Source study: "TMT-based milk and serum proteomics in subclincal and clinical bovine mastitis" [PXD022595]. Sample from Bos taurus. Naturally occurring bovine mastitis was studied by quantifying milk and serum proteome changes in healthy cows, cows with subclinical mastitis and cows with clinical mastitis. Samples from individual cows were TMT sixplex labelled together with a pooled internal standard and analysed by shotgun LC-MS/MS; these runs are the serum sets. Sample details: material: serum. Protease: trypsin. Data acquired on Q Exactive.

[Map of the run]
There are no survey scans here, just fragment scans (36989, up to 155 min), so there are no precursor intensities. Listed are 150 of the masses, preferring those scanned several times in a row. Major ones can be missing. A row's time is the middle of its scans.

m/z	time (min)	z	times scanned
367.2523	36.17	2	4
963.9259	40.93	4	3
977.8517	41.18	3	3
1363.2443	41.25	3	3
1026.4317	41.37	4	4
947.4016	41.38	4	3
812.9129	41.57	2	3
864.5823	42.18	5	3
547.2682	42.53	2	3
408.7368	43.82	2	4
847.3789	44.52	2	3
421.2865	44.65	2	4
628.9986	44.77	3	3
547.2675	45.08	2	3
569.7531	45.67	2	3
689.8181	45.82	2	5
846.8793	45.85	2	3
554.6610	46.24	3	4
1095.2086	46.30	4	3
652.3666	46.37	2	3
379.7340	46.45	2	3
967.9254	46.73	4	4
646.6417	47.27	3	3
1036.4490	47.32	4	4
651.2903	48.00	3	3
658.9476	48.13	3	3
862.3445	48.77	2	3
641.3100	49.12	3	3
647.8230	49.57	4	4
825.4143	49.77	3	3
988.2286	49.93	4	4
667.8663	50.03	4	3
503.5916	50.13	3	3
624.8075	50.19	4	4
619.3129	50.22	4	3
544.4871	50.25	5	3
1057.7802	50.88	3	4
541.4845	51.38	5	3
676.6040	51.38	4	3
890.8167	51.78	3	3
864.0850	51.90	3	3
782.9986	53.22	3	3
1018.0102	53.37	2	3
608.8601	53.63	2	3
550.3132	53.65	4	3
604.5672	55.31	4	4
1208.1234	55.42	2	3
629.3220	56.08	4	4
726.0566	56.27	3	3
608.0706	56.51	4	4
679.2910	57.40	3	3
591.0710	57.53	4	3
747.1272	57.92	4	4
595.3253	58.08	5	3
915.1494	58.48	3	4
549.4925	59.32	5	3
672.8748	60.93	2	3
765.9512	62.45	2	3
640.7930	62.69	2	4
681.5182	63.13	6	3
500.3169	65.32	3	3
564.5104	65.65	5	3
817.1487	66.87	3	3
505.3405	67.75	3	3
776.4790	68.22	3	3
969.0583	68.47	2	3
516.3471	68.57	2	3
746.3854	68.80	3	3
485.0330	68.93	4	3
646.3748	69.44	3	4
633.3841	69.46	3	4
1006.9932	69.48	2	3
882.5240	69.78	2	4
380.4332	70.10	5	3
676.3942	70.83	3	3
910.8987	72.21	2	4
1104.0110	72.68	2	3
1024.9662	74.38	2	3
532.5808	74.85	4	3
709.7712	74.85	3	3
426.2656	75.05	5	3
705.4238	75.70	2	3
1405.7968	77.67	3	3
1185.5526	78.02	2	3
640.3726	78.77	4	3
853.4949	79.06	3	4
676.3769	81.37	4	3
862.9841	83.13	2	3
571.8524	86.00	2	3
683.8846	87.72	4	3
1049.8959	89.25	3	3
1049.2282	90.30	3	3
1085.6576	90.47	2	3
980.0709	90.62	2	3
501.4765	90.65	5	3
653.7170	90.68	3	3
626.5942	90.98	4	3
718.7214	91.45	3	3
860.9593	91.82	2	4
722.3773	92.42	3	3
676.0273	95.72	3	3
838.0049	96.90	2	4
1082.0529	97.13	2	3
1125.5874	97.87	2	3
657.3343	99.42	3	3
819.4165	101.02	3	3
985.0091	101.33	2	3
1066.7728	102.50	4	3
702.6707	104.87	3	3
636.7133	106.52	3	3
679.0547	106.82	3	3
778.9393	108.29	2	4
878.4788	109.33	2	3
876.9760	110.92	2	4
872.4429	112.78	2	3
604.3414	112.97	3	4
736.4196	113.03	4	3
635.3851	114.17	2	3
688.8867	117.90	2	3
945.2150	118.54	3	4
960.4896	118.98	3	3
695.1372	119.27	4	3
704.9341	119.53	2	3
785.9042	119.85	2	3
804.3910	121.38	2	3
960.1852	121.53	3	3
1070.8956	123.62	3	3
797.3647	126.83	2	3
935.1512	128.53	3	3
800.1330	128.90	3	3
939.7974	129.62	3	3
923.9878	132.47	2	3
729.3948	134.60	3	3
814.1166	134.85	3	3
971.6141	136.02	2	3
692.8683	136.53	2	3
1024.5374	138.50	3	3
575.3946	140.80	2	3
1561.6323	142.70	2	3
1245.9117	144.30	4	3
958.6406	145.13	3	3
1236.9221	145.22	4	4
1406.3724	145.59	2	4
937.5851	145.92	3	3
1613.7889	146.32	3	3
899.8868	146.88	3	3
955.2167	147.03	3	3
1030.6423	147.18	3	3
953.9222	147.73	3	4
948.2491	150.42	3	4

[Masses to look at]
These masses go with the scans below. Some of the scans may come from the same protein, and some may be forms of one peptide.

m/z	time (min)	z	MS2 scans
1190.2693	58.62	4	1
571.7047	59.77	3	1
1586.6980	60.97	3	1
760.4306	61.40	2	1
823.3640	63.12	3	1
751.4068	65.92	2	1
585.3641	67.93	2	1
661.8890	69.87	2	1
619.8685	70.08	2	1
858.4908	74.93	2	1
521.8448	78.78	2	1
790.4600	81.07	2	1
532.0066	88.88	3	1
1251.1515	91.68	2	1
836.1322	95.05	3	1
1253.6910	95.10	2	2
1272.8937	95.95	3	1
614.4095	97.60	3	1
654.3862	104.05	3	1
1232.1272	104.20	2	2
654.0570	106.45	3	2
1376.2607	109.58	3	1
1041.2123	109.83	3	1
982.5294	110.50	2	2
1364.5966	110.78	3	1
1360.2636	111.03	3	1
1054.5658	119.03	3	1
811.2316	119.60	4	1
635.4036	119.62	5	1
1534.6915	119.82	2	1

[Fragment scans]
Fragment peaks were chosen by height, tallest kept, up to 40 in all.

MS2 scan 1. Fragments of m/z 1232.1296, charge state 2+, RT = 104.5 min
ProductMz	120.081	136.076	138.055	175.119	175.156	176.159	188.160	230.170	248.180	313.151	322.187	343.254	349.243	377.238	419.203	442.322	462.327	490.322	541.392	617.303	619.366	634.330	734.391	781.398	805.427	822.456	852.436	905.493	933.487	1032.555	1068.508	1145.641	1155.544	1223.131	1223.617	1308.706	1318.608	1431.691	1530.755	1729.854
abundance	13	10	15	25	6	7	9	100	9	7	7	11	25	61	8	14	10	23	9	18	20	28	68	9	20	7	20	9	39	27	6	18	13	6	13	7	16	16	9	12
Match: [TMT6plex]-FIEDAQVLYSSEAFPTNFR, probability 90%
Protein: Serpin A3-1 (SERPINA3-1, Q9TTE1) (or a close relative)
Ion assignments:
175.12 y1
322.19 y2
634.33 y5
781.40 y6
852.44 y7
1068.51 y9
1155.54 y10
1318.61 y11
1431.69 y12
1530.76 y13
1729.85 y15
377.24 b1
490.32 b2
619.37 b3
734.39 b4
805.43 b5
933.49 b6
1032.56 b7
1145.64 b8
1308.71 b9
419.20 y3-NH3
617.30 y5-NH3
349.24 a1
462.33 a2
905.49 a6
1223.62 p-NH3^2
313.15 internal-PTN
120.08 imm(F)
136.08 imm(Y)
230.17 whole tag

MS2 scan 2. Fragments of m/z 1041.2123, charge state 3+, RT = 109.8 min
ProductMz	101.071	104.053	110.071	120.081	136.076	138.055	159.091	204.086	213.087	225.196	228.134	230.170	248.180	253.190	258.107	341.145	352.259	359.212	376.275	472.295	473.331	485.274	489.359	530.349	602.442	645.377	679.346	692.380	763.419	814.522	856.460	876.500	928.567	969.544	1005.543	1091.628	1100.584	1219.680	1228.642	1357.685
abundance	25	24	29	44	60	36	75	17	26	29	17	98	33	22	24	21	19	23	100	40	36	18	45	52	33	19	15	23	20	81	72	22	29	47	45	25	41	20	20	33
Match: [TMT6plex]-ELPTADLMQEW[Oxidation]GDAVQYNPDIIK[TMT6plex] via the M+1 peak, probability 90%
Protein: Complement component C8 beta chain (C8B, A0AAA9TJ14)
Ion assignments:
376.28 y1
489.36 y2
602.44 y3
814.52 y5
928.57 y6
1091.63 y7
1219.68 y8
359.21 b1
472.30 b2
856.46 b6
969.54 b7
1100.58 b8
1228.64 b9
1357.69 b10
213.09 internal-PD
228.13 internal-VQ
258.11 internal-QE
101.07 imm(Q)
104.05 imm(M)
136.08 imm(Y)
159.09 imm(W)
230.17 whole tag

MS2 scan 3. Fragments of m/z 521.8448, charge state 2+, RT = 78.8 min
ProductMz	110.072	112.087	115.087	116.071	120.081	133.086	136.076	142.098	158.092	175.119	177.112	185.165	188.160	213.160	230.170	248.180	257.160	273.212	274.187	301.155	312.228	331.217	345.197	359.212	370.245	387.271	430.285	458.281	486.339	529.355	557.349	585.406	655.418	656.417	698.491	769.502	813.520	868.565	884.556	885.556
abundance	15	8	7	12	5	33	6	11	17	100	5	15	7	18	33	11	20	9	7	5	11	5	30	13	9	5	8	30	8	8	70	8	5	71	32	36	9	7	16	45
Match: [TMT6plex]-DLVVLVR, probability 99%
Protein: Complement component C8 beta chain (C8B, A0AAA9TJ14)
Ion assignments:
175.12 y1
274.19 y2
387.27 y3
486.34 y4
585.41 y5
698.49 y6
345.20 b1
458.28 b2
557.35 b3
656.42 b4
769.50 b5
868.57 b6
158.09 y1-NH3
257.16 y2-NH3
370.25 y3-NH3
430.29 a2
529.36 a3
185.17 internal-LV-CO
213.16 internal-LV
312.23 internal-LVV
112.09 imm(R-NH3)
230.17 whole tag

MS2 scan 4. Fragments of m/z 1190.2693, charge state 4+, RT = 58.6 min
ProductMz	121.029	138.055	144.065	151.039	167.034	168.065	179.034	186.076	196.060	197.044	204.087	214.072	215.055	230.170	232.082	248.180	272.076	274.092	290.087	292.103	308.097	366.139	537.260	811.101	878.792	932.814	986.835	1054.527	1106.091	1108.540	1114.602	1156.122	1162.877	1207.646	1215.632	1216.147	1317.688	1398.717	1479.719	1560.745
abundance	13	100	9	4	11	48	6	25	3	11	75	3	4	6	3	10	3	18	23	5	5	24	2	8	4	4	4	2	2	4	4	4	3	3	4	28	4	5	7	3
Match: no peptide assigned

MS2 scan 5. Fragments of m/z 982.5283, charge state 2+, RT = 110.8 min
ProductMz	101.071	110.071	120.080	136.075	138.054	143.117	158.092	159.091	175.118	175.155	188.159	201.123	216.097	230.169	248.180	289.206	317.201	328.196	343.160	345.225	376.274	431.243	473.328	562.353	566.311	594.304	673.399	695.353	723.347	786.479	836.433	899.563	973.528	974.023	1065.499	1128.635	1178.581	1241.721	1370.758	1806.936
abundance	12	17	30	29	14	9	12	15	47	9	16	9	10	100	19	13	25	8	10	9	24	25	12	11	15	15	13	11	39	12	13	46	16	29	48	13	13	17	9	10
Match: [TMT6plex]-SNYELNDILSQLGIR, probability 90%
Protein: Serpin A3-1 (SERPINA3-1, Q9TTE1) (or a close relative)
Ion assignments:
175.12 y1
345.23 y3
673.40 y6
786.48 y7
899.56 y8
1128.64 y10
1241.72 y11
1370.76 y12
317.20 b1
431.24 b2
594.30 b3
723.35 b4
836.43 b5
1065.50 b7
1178.58 b8
158.09 y1-NH3
328.20 y3-NH3
289.21 a1
566.31 a3
695.35 a4
973.53 p-H2O^2
974.02 p-NH3^2
201.12 internal-LS
216.10 internal-SQ
343.16 internal-LND
101.07 imm(Q)
136.08 imm(Y)
230.17 whole tag

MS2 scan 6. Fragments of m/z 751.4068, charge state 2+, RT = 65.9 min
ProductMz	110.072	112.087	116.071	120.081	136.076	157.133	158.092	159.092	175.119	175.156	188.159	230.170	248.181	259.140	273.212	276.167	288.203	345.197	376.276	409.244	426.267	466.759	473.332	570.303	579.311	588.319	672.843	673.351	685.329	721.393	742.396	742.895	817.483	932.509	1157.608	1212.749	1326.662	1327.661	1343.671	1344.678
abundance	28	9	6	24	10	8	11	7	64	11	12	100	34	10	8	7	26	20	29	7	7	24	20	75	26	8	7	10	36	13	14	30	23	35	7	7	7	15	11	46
Match: [TMT6plex]-DK[TMT6plex]DDFFTR, probability 99%
Protein: Fibrinogen alpha chain (FGA, P02672)
Ion assignments:
175.12 y1
276.17 y2
570.30 y4
685.33 y5
1157.61 y7
579.31 y7^2
345.20 b1
817.48 b3
932.51 b4
466.76 b4^2
158.09 y1-NH3
259.14 y2-NH3
742.40 p-H2O^2
742.90 p-NH3^2
588.32 internal-K[TMT6plex]DD
112.09 imm(R-NH3)
120.08 imm(F)
230.17 whole tag

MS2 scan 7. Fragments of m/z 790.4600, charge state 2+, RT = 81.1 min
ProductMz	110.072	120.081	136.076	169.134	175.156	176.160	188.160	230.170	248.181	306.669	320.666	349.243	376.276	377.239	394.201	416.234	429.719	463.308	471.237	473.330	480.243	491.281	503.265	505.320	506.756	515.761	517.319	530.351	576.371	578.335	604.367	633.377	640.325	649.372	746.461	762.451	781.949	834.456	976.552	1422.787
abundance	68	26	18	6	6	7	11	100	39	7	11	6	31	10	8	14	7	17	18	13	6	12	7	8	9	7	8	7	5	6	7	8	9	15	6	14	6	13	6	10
Match: [TMT6plex]-FNLTEIQEK[TMT6plex], probability 99%
Protein: Serpin A3-1 (SERPINA3-1, Q9TTE1) (or a close relative)
Ion assignments:
376.28 y1
505.32 y2
633.38 y3
746.46 y4
976.55 y6
377.24 b1
491.28 b2
604.37 b3
834.46 b5
349.24 a1
576.37 a3
781.95 p-NH3^2
120.08 imm(F)
230.17 whole tag

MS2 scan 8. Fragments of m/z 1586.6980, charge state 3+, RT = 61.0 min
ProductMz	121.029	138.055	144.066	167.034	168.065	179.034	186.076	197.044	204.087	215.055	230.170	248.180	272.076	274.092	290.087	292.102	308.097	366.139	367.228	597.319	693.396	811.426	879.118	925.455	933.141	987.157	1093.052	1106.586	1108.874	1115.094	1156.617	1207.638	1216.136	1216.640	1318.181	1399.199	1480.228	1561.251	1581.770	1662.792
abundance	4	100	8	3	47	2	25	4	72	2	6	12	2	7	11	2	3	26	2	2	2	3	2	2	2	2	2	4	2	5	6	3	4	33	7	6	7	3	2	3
Match: no reliable match

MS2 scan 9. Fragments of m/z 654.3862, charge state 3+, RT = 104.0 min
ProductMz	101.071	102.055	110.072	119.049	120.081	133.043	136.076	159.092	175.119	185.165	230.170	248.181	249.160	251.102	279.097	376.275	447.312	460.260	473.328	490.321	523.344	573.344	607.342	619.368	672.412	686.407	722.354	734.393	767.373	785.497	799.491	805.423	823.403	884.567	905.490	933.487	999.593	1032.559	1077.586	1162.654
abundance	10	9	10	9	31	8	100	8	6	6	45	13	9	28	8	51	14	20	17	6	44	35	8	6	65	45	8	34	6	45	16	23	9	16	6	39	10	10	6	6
Match: [TMT6plex]-TELVLVN[Deamidated]YIYFK[TMT6plex], probability 99%
Protein: Serpin A3-1 (SERPINA3-1, Q9TTE1) (or a close relative)
Ion assignments:
376.28 y1
523.34 y2
686.41 y3
799.49 y4
1077.59 y6
460.26 b2
573.34 b3
672.41 b4
785.50 b5
884.57 b6
999.59 b7
1162.65 b8
251.10 internal-N[Deamidated]Y-CO
279.10 internal-N[Deamidated]Y
102.06 imm(E)
120.08 imm(F)
136.08 imm(Y)
230.17 whole tag

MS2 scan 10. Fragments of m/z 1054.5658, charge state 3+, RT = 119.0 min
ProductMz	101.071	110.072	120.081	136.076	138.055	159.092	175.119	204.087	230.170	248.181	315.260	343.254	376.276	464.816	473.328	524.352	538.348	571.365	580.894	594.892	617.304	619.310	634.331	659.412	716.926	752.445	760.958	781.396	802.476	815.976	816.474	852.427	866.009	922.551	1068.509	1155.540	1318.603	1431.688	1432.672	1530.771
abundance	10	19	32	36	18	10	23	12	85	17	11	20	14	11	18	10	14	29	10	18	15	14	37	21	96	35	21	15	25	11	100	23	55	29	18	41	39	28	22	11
Against scan 1, this peptide measures about 698.43 Da heavier. Shared peaks include that scan's y1, y5, y6, y9, y10, y11, y12 and y13.
Match: [TMT6plex]-LLDK[TMT6plex]FIEDAQVLYSSEAFPTNFR, probability 99%
Protein: Serpin A3-1 (SERPINA3-1, Q9TTE1) (or a close relative)
Ion assignments:
175.12 y1
634.33 y5
781.40 y6
1068.51 y9
1155.54 y10
1318.60 y11
1431.69 y12
1530.77 y13
343.25 b1
571.37 b3
464.82 b4^2
538.35 b5^2
594.89 b6^2
659.41 b7^2
716.93 b8^2
752.45 b9^2
816.47 b10^2
866.01 b11^2
922.55 b12^2
617.30 y5-NH3
315.26 a1
101.07 imm(Q)
120.08 imm(F)
136.08 imm(Y)
230.17 whole tag

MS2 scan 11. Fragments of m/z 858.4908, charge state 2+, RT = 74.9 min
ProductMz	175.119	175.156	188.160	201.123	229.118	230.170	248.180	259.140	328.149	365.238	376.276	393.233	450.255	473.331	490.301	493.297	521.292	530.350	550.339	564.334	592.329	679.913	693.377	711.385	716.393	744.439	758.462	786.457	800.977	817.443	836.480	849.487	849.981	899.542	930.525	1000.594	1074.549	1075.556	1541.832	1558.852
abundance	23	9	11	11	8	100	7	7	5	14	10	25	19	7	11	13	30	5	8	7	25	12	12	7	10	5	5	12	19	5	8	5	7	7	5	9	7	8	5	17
Match: DLEAK[TMT6plex]LTPETLTR, probability 99%
Protein: Serpin A3-1 (SERPINA3-1, Q9TTE1) (or a close relative)
Ion assignments:
175.12 y1
490.30 y4
716.39 y6
817.44 y7
930.53 y8
679.91 y10^2
744.44 y11^2
800.98 y12^2
229.12 b2
786.46 b5
899.54 b6
1000.59 b7
259.14 y2-NH3
201.12 a2
758.46 a5
849.49 p-H2O^2
849.98 p-NH3^2
328.15 internal-TPE
230.17 whole tag

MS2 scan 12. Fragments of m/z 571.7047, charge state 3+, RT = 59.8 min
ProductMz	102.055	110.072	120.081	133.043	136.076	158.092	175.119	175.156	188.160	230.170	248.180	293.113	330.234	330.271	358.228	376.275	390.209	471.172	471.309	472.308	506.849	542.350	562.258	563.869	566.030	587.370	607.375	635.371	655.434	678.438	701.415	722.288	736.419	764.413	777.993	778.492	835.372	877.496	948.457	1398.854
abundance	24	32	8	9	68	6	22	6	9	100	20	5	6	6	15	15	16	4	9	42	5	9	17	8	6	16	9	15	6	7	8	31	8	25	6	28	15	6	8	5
Match: [TMT6plex]-QLALK[TMT6plex]NPNK[TMT6plex], probability 99%
Protein: Serpin A3-1 (SERPINA3-1, Q9TTE1) (or a close relative)
Ion assignments:
376.28 y1
587.37 y3
701.42 y4
678.44 y8^2
358.23 b1
471.31 b2
542.35 b3
655.43 b4
506.85 b5^2
563.87 b6^2
472.31 y2-H2O
330.23 a1
566.03 p-NH3^3
230.17 whole tag

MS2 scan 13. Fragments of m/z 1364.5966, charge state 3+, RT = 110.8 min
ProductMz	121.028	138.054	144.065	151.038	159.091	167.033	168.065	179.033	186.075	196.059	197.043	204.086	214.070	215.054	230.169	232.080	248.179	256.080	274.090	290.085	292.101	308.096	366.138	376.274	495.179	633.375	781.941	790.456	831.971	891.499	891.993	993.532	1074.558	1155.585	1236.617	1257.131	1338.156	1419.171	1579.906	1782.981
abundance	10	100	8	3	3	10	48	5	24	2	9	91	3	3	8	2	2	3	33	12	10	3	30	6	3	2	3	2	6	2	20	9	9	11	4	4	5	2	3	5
Match: [TMT6plex]-FN[Glycan:HexNAc4Hex5NeuAc2NeuGc1]LTEIQEK[TMT6plex], probability 90%
Protein: Serpin A3-1 (SERPINA3-1, Q9TTE1) (or a close relative)
Ion assignments:
376.27 y1
633.38 y3
138.05 HexNAc fragment
144.07 HexNAc fragment
168.07 HexNAc-2H2O
186.08 HexNAc-H2O
204.09 HexNAc
274.09 NeuAc-H2O
290.09 NeuGc-H2O
292.10 NeuAc
308.10 NeuGc
366.14 HexHexNAc
790.46 Y0^2
891.99 Y1^2
993.53 Y2^2
1074.56 Y3^2
1155.59 Y4^2
1236.62 Y5^2
1579.91 Y0
1782.98 Y1
230.17 whole tag

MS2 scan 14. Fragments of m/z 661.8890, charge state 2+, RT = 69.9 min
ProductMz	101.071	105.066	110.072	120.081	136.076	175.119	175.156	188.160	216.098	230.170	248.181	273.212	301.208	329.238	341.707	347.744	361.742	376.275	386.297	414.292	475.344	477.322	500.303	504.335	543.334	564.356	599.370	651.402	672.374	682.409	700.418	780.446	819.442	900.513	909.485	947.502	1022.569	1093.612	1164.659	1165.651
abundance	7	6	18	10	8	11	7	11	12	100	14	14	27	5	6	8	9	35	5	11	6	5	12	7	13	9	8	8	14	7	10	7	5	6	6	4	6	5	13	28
Match: [TMT6plex]-ALEEFQK[TMT6plex], probability 99%
Protein: Complement component C8 beta chain (C8B, A0AAA9TJ14)
Ion assignments:
376.28 y1
504.34 y2
651.40 y3
780.45 y4
909.49 y5
1022.57 y6
301.21 b1
414.29 b2
543.33 b3
672.37 b4
819.44 b5
947.50 b6
273.21 a1
386.30 a2
101.07 imm(Q)
120.08 imm(F)
230.17 whole tag

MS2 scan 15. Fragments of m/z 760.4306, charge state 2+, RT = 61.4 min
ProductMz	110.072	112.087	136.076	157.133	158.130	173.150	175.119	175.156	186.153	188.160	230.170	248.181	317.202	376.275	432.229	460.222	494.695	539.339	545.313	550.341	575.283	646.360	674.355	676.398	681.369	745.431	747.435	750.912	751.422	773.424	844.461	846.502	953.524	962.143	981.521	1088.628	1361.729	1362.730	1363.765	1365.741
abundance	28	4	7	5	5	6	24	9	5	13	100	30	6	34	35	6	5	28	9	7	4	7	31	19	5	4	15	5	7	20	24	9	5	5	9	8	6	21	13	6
Match: [TMT6plex]-SDLEVAHYK[TMT6plex], probability 99%
Protein: Complement component C8 beta chain (C8B, A0AAA9TJ14)
Ion assignments:
376.28 y1
539.34 y2
676.40 y3
747.44 y4
846.50 y5
1088.63 y7
317.20 b1
432.23 b2
545.31 b3
674.36 b4
773.42 b5
844.46 b6
981.52 b7
646.36 a4
745.43 a5
953.52 a7
751.42 p-H2O^2
110.07 imm(H)
136.08 imm(Y)
230.17 whole tag

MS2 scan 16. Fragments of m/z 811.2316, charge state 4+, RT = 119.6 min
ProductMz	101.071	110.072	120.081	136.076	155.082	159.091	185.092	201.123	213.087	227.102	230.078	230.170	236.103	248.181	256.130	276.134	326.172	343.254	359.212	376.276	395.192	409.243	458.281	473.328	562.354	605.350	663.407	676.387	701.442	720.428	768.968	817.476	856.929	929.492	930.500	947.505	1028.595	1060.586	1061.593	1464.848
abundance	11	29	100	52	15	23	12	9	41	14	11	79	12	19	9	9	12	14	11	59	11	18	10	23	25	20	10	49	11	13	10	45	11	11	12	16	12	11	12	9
Match: [TMT6plex]-DLSPRTVLVLVNYIYFK[TMT6plex]AQWK[TMT6plex] via the M+1 peak, probability 50% or [TMT6plex]-DLSPRTVLVLVNYIYFK[TMT6plex]AQ[Deamidated]WK[TMT6plex], probability 5%
Protein: a variant or close relative of Serpin A3-1 (SERPINA3-1, Q9TTE1), if the peptide is right
Ion assignments for the leading candidate:
376.28 y1
562.35 y2
458.28 b2
768.97 b12^2
101.07 imm(Q)
120.08 imm(F)
136.08 imm(Y)
159.09 imm(W)
230.17 whole tag

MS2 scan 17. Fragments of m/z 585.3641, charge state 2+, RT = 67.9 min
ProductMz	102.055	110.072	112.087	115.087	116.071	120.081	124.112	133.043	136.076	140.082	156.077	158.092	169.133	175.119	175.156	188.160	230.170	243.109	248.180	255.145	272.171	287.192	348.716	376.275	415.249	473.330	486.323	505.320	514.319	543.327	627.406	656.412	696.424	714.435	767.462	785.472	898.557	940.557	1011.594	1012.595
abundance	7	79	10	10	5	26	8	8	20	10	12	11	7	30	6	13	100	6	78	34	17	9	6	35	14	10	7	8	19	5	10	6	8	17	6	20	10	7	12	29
Match: [TMT6plex]-GQVLSALPR, probability 99%
Protein: Carboxypeptidase B2 (CPB2, Q2KIG3)
Ion assignments:
175.12 y1
272.17 y2
543.33 y5
656.41 y6
287.19 b1
415.25 b2
514.32 b3
627.41 b4
714.44 b5
785.47 b6
898.56 b7
158.09 y1-NH3
255.15 y2-NH3
696.42 b5-H2O
767.46 b6-H2O
486.32 a3
112.09 imm(R-NH3)
230.17 whole tag

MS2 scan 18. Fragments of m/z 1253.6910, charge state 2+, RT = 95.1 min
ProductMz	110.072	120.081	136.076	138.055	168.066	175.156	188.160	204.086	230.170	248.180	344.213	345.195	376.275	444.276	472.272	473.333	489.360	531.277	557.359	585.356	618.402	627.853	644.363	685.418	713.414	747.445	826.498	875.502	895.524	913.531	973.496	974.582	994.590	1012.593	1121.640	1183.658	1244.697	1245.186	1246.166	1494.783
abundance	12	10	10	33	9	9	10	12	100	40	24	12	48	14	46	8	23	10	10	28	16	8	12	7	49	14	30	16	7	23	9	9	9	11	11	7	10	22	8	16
Match: [TMT6plex]-NQLQLSVGNAMFVQEELK[TMT6plex], probability 99%
Protein: Serpin A3-1 (SERPINA3-1, Q9TTE1) (or a close relative)
Ion assignments:
376.28 y1
489.36 y2
618.40 y3
747.45 y4
875.50 y5
1121.64 y7
1494.78 y11
344.21 b1
472.27 b2
585.36 b3
713.41 b4
826.50 b5
913.53 b6
1012.59 b7
1183.66 b9
895.52 b6-H2O
994.59 b7-H2O
444.28 a2
557.36 a3
685.42 a4
1245.19 p-NH3^2
120.08 imm(F)
230.17 whole tag

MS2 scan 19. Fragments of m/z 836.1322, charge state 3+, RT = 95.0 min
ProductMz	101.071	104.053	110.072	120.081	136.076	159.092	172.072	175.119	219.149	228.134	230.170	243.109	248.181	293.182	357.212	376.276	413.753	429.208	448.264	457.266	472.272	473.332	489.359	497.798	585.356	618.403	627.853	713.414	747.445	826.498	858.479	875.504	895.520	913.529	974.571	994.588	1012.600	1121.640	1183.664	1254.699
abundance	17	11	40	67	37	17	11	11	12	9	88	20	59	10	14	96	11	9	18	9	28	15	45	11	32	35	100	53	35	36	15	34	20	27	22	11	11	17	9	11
The same neutral mass as scan 18, in a different charge state and at about the same time. The peaks in common include scan 18's b7, b9, y1, y2, y3, y4, y5 and y7.
Match: [TMT6plex]-NQLQLSVGNAMFVQEELK[TMT6plex], probability 99%
Protein: Serpin A3-1 (SERPINA3-1, Q9TTE1) (or a close relative)
Ion assignments:
376.28 y1
489.36 y2
618.40 y3
747.45 y4
875.50 y5
974.57 y6
1121.64 y7
472.27 b2
585.36 b3
713.41 b4
826.50 b5
913.53 b6
1012.60 b7
1183.66 b9
1254.70 b10
858.48 y5-NH3
895.52 b6-H2O
994.59 b7-H2O
172.07 internal-GN
228.13 internal-VQ
243.11 internal-GNA
357.21 internal-LSVG
101.07 imm(Q)
104.05 imm(M)
120.08 imm(F)
230.17 whole tag

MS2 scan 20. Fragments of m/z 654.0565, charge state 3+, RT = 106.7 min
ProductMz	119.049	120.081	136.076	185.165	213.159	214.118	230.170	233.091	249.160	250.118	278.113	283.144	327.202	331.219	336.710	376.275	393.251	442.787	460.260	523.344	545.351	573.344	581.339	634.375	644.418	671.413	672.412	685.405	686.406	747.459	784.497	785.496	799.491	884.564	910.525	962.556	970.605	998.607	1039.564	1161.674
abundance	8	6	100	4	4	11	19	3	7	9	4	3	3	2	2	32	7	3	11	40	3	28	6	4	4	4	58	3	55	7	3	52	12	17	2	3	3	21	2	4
Relative to scan 9, this peptide measures about 0.99 Da lighter. Shared peaks include that scan's b3, b4, b5, b6, y1, y2, y3 and y4. Shifted by that mass: scan 9's b7 to 998.61, b8 to 1161.67.
Match: [TMT6plex]-TELVLVNYIYFK[TMT6plex], probability 99%
Protein: Serpin A3-1 (SERPINA3-1, Q9TTE1) (or a close relative)
Ion assignments:
376.28 y1
523.34 y2
686.41 y3
799.49 y4
962.56 y5
331.22 b1
460.26 b2
573.34 b3
672.41 b4
785.50 b5
884.56 b6
998.61 b7
1161.67 b8
545.35 a3
644.42 a4
185.17 internal-LV-CO
213.16 internal-LV
214.12 internal-VN
250.12 internal-NY-CO
278.11 internal-NY
327.20 internal-LVN
120.08 imm(F)
136.08 imm(Y)
230.17 whole tag

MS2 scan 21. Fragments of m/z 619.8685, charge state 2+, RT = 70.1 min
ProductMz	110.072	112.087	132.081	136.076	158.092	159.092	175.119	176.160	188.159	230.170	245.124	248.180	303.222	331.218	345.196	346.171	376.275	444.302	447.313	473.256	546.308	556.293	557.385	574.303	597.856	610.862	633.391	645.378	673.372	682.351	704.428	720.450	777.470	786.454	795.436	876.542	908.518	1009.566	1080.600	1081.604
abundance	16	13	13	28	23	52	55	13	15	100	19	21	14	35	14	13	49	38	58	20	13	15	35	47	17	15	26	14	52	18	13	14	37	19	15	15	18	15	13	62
Match: [TMT6plex]-TLIYGVTSR, probability 75%
Ion assignments:
175.12 y1
682.35 y6
795.44 y7
908.52 y8
331.22 b1
444.30 b2
557.39 b3
720.45 b4
777.47 b5
876.54 b6
158.09 y1-NH3
245.12 y2-NH3
346.17 y3-NH3
303.22 a1
610.86 p-H2O^2
112.09 imm(R-NH3)
136.08 imm(Y)
230.17 whole tag

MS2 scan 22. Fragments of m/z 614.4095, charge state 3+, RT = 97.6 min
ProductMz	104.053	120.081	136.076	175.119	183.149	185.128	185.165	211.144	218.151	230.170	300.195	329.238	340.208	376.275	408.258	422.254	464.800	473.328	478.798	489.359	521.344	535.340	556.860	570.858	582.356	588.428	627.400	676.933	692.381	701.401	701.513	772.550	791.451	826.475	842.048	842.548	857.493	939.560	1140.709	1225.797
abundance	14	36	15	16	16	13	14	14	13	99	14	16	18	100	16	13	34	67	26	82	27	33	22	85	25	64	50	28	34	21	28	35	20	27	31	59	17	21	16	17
Match: [TMT6plex]-VNRPFLIAIVLK[TMT6plex], probability 99%
Protein: Serpin A3-1 (SERPINA3-1, Q9TTE1)
Ion assignments:
376.28 y1
489.36 y2
588.43 y3
701.51 y4
772.55 y5
329.24 b1
300.20 b3^2
422.25 b5^2
478.80 b6^2
535.34 b7^2
1140.71 b8
570.86 b8^2
627.40 b9^2
676.93 b10^2
582.36 b3-NH3
340.21 b4-NH3^2
826.48 b5-NH3
939.56 b6-NH3
185.13 internal-IA
120.08 imm(F)
230.17 whole tag

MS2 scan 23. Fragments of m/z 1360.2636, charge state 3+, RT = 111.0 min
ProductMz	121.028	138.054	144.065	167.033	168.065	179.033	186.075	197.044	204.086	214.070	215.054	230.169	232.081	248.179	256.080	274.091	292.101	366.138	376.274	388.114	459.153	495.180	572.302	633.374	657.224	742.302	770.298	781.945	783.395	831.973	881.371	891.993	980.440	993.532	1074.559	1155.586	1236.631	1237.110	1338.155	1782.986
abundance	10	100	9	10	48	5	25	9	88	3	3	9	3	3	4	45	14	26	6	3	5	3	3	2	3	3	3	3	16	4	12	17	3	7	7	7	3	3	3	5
Match: [TMT6plex]-FNLTEIQEK[TMT6plex] plus an N-glycan near 2499 Da; its composition is open, probability 90%
Protein: Serpin A3-1 (SERPINA3-1, Q9TTE1) (or a close relative)
Ion assignments:
376.27 y1
633.37 y3
138.05 HexNAc fragment
144.07 HexNAc fragment
168.07 HexNAc-2H2O
186.08 HexNAc-H2O
204.09 HexNAc
366.14 HexHexNAc
891.99 Y1^2
993.53 Y2^2
1074.56 Y3^2
1155.59 Y4^2
1236.63 Y5^2
1782.99 Y1
230.17 whole tag

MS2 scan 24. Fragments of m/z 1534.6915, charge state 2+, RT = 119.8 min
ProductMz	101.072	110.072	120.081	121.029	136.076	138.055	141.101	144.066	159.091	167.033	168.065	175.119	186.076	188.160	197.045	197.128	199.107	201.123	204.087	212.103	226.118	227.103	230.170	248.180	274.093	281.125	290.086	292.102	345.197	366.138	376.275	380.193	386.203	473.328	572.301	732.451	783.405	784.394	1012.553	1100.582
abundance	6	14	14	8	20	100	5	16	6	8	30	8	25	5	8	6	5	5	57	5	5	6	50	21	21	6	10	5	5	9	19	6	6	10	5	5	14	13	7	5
Match: unidentified

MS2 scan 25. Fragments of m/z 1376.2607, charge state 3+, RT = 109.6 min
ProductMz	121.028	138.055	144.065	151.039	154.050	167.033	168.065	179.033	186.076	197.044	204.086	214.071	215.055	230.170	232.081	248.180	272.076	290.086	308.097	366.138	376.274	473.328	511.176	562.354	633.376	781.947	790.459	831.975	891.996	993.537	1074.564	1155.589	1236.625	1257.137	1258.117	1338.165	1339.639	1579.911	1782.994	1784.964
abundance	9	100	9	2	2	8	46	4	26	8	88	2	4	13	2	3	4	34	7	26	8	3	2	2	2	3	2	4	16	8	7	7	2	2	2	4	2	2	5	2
Match: [TMT6plex]-FNLTEIQEK[TMT6plex] carrying about 2545 Da of N-glycan of unsettled composition, taking the precursor as the M+2 isotope peak, probability 90%
Protein: Serpin A3-1 (SERPINA3-1, Q9TTE1) (or a close relative)
Ion assignments:
376.27 y1
633.38 y3
138.06 HexNAc fragment
144.07 HexNAc fragment
168.07 HexNAc-2H2O
186.08 HexNAc-H2O
204.09 HexNAc
290.09 NeuGc-H2O
308.10 NeuGc
366.14 HexHexNAc
790.46 Y0^2
892.00 Y1^2
993.54 Y2^2
1074.56 Y3^2
1155.59 Y4^2
1236.63 Y5^2
1579.91 Y0
1782.99 Y1
230.17 whole tag

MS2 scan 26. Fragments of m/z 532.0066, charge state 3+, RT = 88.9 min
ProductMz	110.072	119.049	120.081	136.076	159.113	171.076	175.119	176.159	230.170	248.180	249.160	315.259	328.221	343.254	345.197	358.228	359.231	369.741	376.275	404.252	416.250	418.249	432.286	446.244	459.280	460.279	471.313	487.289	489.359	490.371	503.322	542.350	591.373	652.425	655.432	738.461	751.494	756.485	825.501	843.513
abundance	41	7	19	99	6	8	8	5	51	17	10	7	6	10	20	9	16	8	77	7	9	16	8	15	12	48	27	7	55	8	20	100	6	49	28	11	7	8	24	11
Match: [TMT6plex]-IGAAITSVYLK[TMT6plex], probability 99%
Protein: Complement component C8 beta chain (C8B, A0AAA9TJ14)
Ion assignments:
376.28 y1
489.36 y2
652.43 y3
751.49 y4
343.25 b1
471.31 b3
542.35 b4
655.43 b5
756.49 b6
843.51 b7
825.50 b7-H2O
315.26 a1
136.08 imm(Y)
230.17 whole tag

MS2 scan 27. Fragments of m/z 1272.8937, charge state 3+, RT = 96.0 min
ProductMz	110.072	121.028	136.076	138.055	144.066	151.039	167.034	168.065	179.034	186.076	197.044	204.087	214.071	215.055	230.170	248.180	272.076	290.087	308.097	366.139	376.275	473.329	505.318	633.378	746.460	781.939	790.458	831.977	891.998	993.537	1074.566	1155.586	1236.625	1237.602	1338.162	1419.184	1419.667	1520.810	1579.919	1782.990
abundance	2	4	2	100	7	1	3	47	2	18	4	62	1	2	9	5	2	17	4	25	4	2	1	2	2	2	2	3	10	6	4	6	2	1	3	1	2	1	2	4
Match: [TMT6plex]-FN[Glycan:HexNAc4Hex5NeuGc2]LTEIQEK[TMT6plex], probability 90%
Protein: Serpin A3-1 (SERPINA3-1, Q9TTE1) (or a close relative)
Ion assignments:
376.28 y1
505.32 y2
633.38 y3
746.46 y4
138.06 HexNAc fragment
144.07 HexNAc fragment
168.07 HexNAc-2H2O
186.08 HexNAc-H2O
204.09 HexNAc
290.09 NeuGc-H2O
308.10 NeuGc
366.14 HexHexNAc
790.46 Y0^2
892.00 Y1^2
993.54 Y2^2
1074.57 Y3^2
1155.59 Y4^2
1236.63 Y5^2
1579.92 Y0
1782.99 Y1
230.17 whole tag

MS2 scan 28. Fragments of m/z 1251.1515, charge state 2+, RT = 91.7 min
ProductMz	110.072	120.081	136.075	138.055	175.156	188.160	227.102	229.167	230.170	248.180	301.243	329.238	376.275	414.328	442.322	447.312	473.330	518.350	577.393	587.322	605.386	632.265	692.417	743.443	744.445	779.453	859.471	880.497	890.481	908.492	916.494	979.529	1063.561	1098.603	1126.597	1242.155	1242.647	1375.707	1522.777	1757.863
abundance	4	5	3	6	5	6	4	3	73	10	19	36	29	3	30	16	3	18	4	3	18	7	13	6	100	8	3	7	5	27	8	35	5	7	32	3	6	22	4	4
Match: [TMT6plex]-VLYSSEAFPTNFGDPEAAK[TMT6plex], probability 99%
Protein: a variant or close relative of Serpin A3-1 (SERPINA3-1, Q9TTE1)
Ion assignments:
376.28 y1
447.31 y2
518.35 y3
744.45 y5
859.47 y6
916.49 y7
1063.56 y8
1375.71 y11
1522.78 y12
329.24 b1
442.32 b2
605.39 b3
692.42 b4
779.45 b5
908.49 b6
979.53 b7
1126.60 b8
1757.86 b14
890.48 b6-H2O
301.24 a1
414.33 a2
577.39 a3
880.50 a6
1098.60 a8
1242.16 p-H2O^2
1242.65 p-NH3^2
227.10 internal-PE
632.27 internal-PTNFGD
120.08 imm(F)
136.08 imm(Y)
230.17 whole tag

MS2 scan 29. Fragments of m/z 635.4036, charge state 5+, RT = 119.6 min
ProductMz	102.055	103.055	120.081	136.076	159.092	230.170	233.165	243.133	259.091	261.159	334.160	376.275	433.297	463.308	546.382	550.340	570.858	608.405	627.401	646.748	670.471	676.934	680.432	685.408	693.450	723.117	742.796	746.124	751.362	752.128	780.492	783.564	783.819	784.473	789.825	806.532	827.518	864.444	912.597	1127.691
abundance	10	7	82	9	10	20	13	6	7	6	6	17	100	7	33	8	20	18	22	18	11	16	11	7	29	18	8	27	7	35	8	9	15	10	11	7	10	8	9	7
Against scan 22, the neutral mass is about 1331.77 Da heavier. The peaks in common include scan 22's b8^2, b9^2, b10^2 and y1.
Match: [TMT6plex]-VNRPFLIAIVLK[TMT6plex]DTQSIIFLGK[TMT6plex], probability 99%
Protein: Serpin A3-1 (SERPINA3-1, Q9TTE1)
Ion assignments:
376.28 y1
433.30 y2
546.38 y3
693.45 y4
806.53 y5
570.86 b8^2
627.40 b9^2
676.93 b10^2
608.41 b12^3
646.75 b13^3
680.43 b14^3
723.12 b15^3
1127.69 b16^2
752.13 b16^3
789.83 b17^3
827.52 b18^3
233.17 internal-FL-CO
261.16 internal-FL
120.08 imm(F)
230.17 whole tag

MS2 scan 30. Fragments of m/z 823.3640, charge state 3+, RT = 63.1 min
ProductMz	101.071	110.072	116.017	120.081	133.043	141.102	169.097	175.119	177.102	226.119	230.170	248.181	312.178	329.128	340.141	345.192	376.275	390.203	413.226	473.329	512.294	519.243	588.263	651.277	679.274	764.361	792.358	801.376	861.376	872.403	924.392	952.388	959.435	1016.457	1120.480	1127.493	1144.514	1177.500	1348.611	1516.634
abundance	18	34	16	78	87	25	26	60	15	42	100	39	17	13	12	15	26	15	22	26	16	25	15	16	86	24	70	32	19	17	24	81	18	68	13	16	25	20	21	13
Match: [TMT6plex]-C[Carbamidomethyl]EC[Carbamidomethyl]IC[Carbamidomethyl]PAGFQGSAC[Carbamidomethyl]EVTHR, probability 99%
Protein: Complement component C8 beta chain (C8B, A0AAA9TJ14)
Ion assignments:
175.12 y1
312.18 y2
413.23 y3
512.29 y4
872.40 y7
959.44 y8
1016.46 y9
1144.51 y10
1348.61 y12
390.20 b1
519.24 b2
679.27 b3
792.36 b4
952.39 b5
1120.48 b7
1177.50 b8
1127.49 y10-NH3
651.28 a3
764.36 a4
924.39 a5
141.10 internal-PA-CO
169.10 internal-PA
226.12 internal-PAG
329.13 internal-C[Carbamidomethyl]PA
101.07 imm(Q)
110.07 imm(H)
120.08 imm(F)
133.04 imm(C(cam))
230.17 whole tag

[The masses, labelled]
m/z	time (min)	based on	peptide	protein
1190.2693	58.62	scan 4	no label	-
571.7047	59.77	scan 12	[TMT6plex]-QLALK[TMT6plex]NPNK[TMT6plex]	SERPINA3-1 (or a close relative)
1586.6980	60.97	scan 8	no label	-
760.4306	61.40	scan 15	[TMT6plex]-SDLEVAHYK[TMT6plex]	C8B
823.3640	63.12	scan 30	[TMT6plex]-C[Carbamidomethyl]EC[Carbamidomethyl]IC[Carbamidomethyl]PAGFQGSAC[Carbamidomethyl]EVTHR	C8B
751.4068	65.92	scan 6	[TMT6plex]-DK[TMT6plex]DDFFTR	FGA
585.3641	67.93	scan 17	[TMT6plex]-GQVLSALPR	CPB2
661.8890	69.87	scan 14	[TMT6plex]-ALEEFQK[TMT6plex]	C8B
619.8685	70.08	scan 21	[TMT6plex]-TLIYGVTSR (uncertain)	-
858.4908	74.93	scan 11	DLEAK[TMT6plex]LTPETLTR	SERPINA3-1 (or a close relative)
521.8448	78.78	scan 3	[TMT6plex]-DLVVLVR	C8B
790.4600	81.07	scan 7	[TMT6plex]-FNLTEIQEK[TMT6plex]	SERPINA3-1 (or a close relative)
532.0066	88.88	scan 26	[TMT6plex]-IGAAITSVYLK[TMT6plex]	C8B
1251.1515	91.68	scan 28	[TMT6plex]-VLYSSEAFPTNFGDPEAAK[TMT6plex]	a variant or close relative of SERPINA3-1
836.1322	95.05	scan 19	[TMT6plex]-NQLQLSVGNAMFVQEELK[TMT6plex]	SERPINA3-1 (or a close relative)
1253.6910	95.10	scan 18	[TMT6plex]-NQLQLSVGNAMFVQEELK[TMT6plex]	SERPINA3-1 (or a close relative)
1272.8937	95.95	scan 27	[TMT6plex]-FN[Glycan:HexNAc4Hex5NeuGc2]LTEIQEK[TMT6plex]	SERPINA3-1 (or a close relative)
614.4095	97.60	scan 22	[TMT6plex]-VNRPFLIAIVLK[TMT6plex]	SERPINA3-1
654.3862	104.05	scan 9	[TMT6plex]-TELVLVN[Deamidated]YIYFK[TMT6plex]	SERPINA3-1 (or a close relative)
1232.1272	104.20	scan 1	[TMT6plex]-FIEDAQVLYSSEAFPTNFR	SERPINA3-1 (or a close relative)
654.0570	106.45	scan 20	[TMT6plex]-TELVLVNYIYFK[TMT6plex]	SERPINA3-1 (or a close relative)
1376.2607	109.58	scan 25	[TMT6plex]-FNLTEIQEK[TMT6plex] carrying about 2545 Da of N-glycan of unsettled composition, taking the precursor as the M+2 isotope peak	SERPINA3-1 (or a close relative)
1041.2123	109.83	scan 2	[TMT6plex]-ELPTADLMQEW[Oxidation]GDAVQYNPDIIK[TMT6plex] via the M+1 peak	C8B
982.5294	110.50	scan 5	[TMT6plex]-SNYELNDILSQLGIR	SERPINA3-1 (or a close relative)
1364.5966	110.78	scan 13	[TMT6plex]-FN[Glycan:HexNAc4Hex5NeuAc2NeuGc1]LTEIQEK[TMT6plex]	SERPINA3-1 (or a close relative)
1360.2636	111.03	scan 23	[TMT6plex]-FNLTEIQEK[TMT6plex] carrying about 2499 Da of N-glycan of unsettled composition	SERPINA3-1 (or a close relative)
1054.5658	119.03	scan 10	[TMT6plex]-LLDK[TMT6plex]FIEDAQVLYSSEAFPTNFR	SERPINA3-1 (or a close relative)
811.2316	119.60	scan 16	[TMT6plex]-DLSPRTVLVLVNYIYFK[TMT6plex]AQWK[TMT6plex] via the M+1 peak (uncertain)	a variant or close relative of SERPINA3-1, if the peptide is right
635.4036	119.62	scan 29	[TMT6plex]-VNRPFLIAIVLK[TMT6plex]DTQSIIFLGK[TMT6plex]	SERPINA3-1
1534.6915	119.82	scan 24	no label	-

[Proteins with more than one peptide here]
- Scans 1, 5, 7, 9, 10, 11, 12, 13, 18, 19, 20, 22, 23, 25, 27, 28 and 29: 11 peptides of Serpin A3-1 (SERPINA3-1, Q9TTE1) or of its close relatives. Scan 16 may belong here too.
- Scans 2, 3, 14, 15, 26 and 30: 6 peptides of Complement component C8 beta chain (C8B, A0AAA9TJ14). These scans cover residues 297-305, 385-395, 422-428, 442-464, 492-498 and 521-539 of its 590 residues.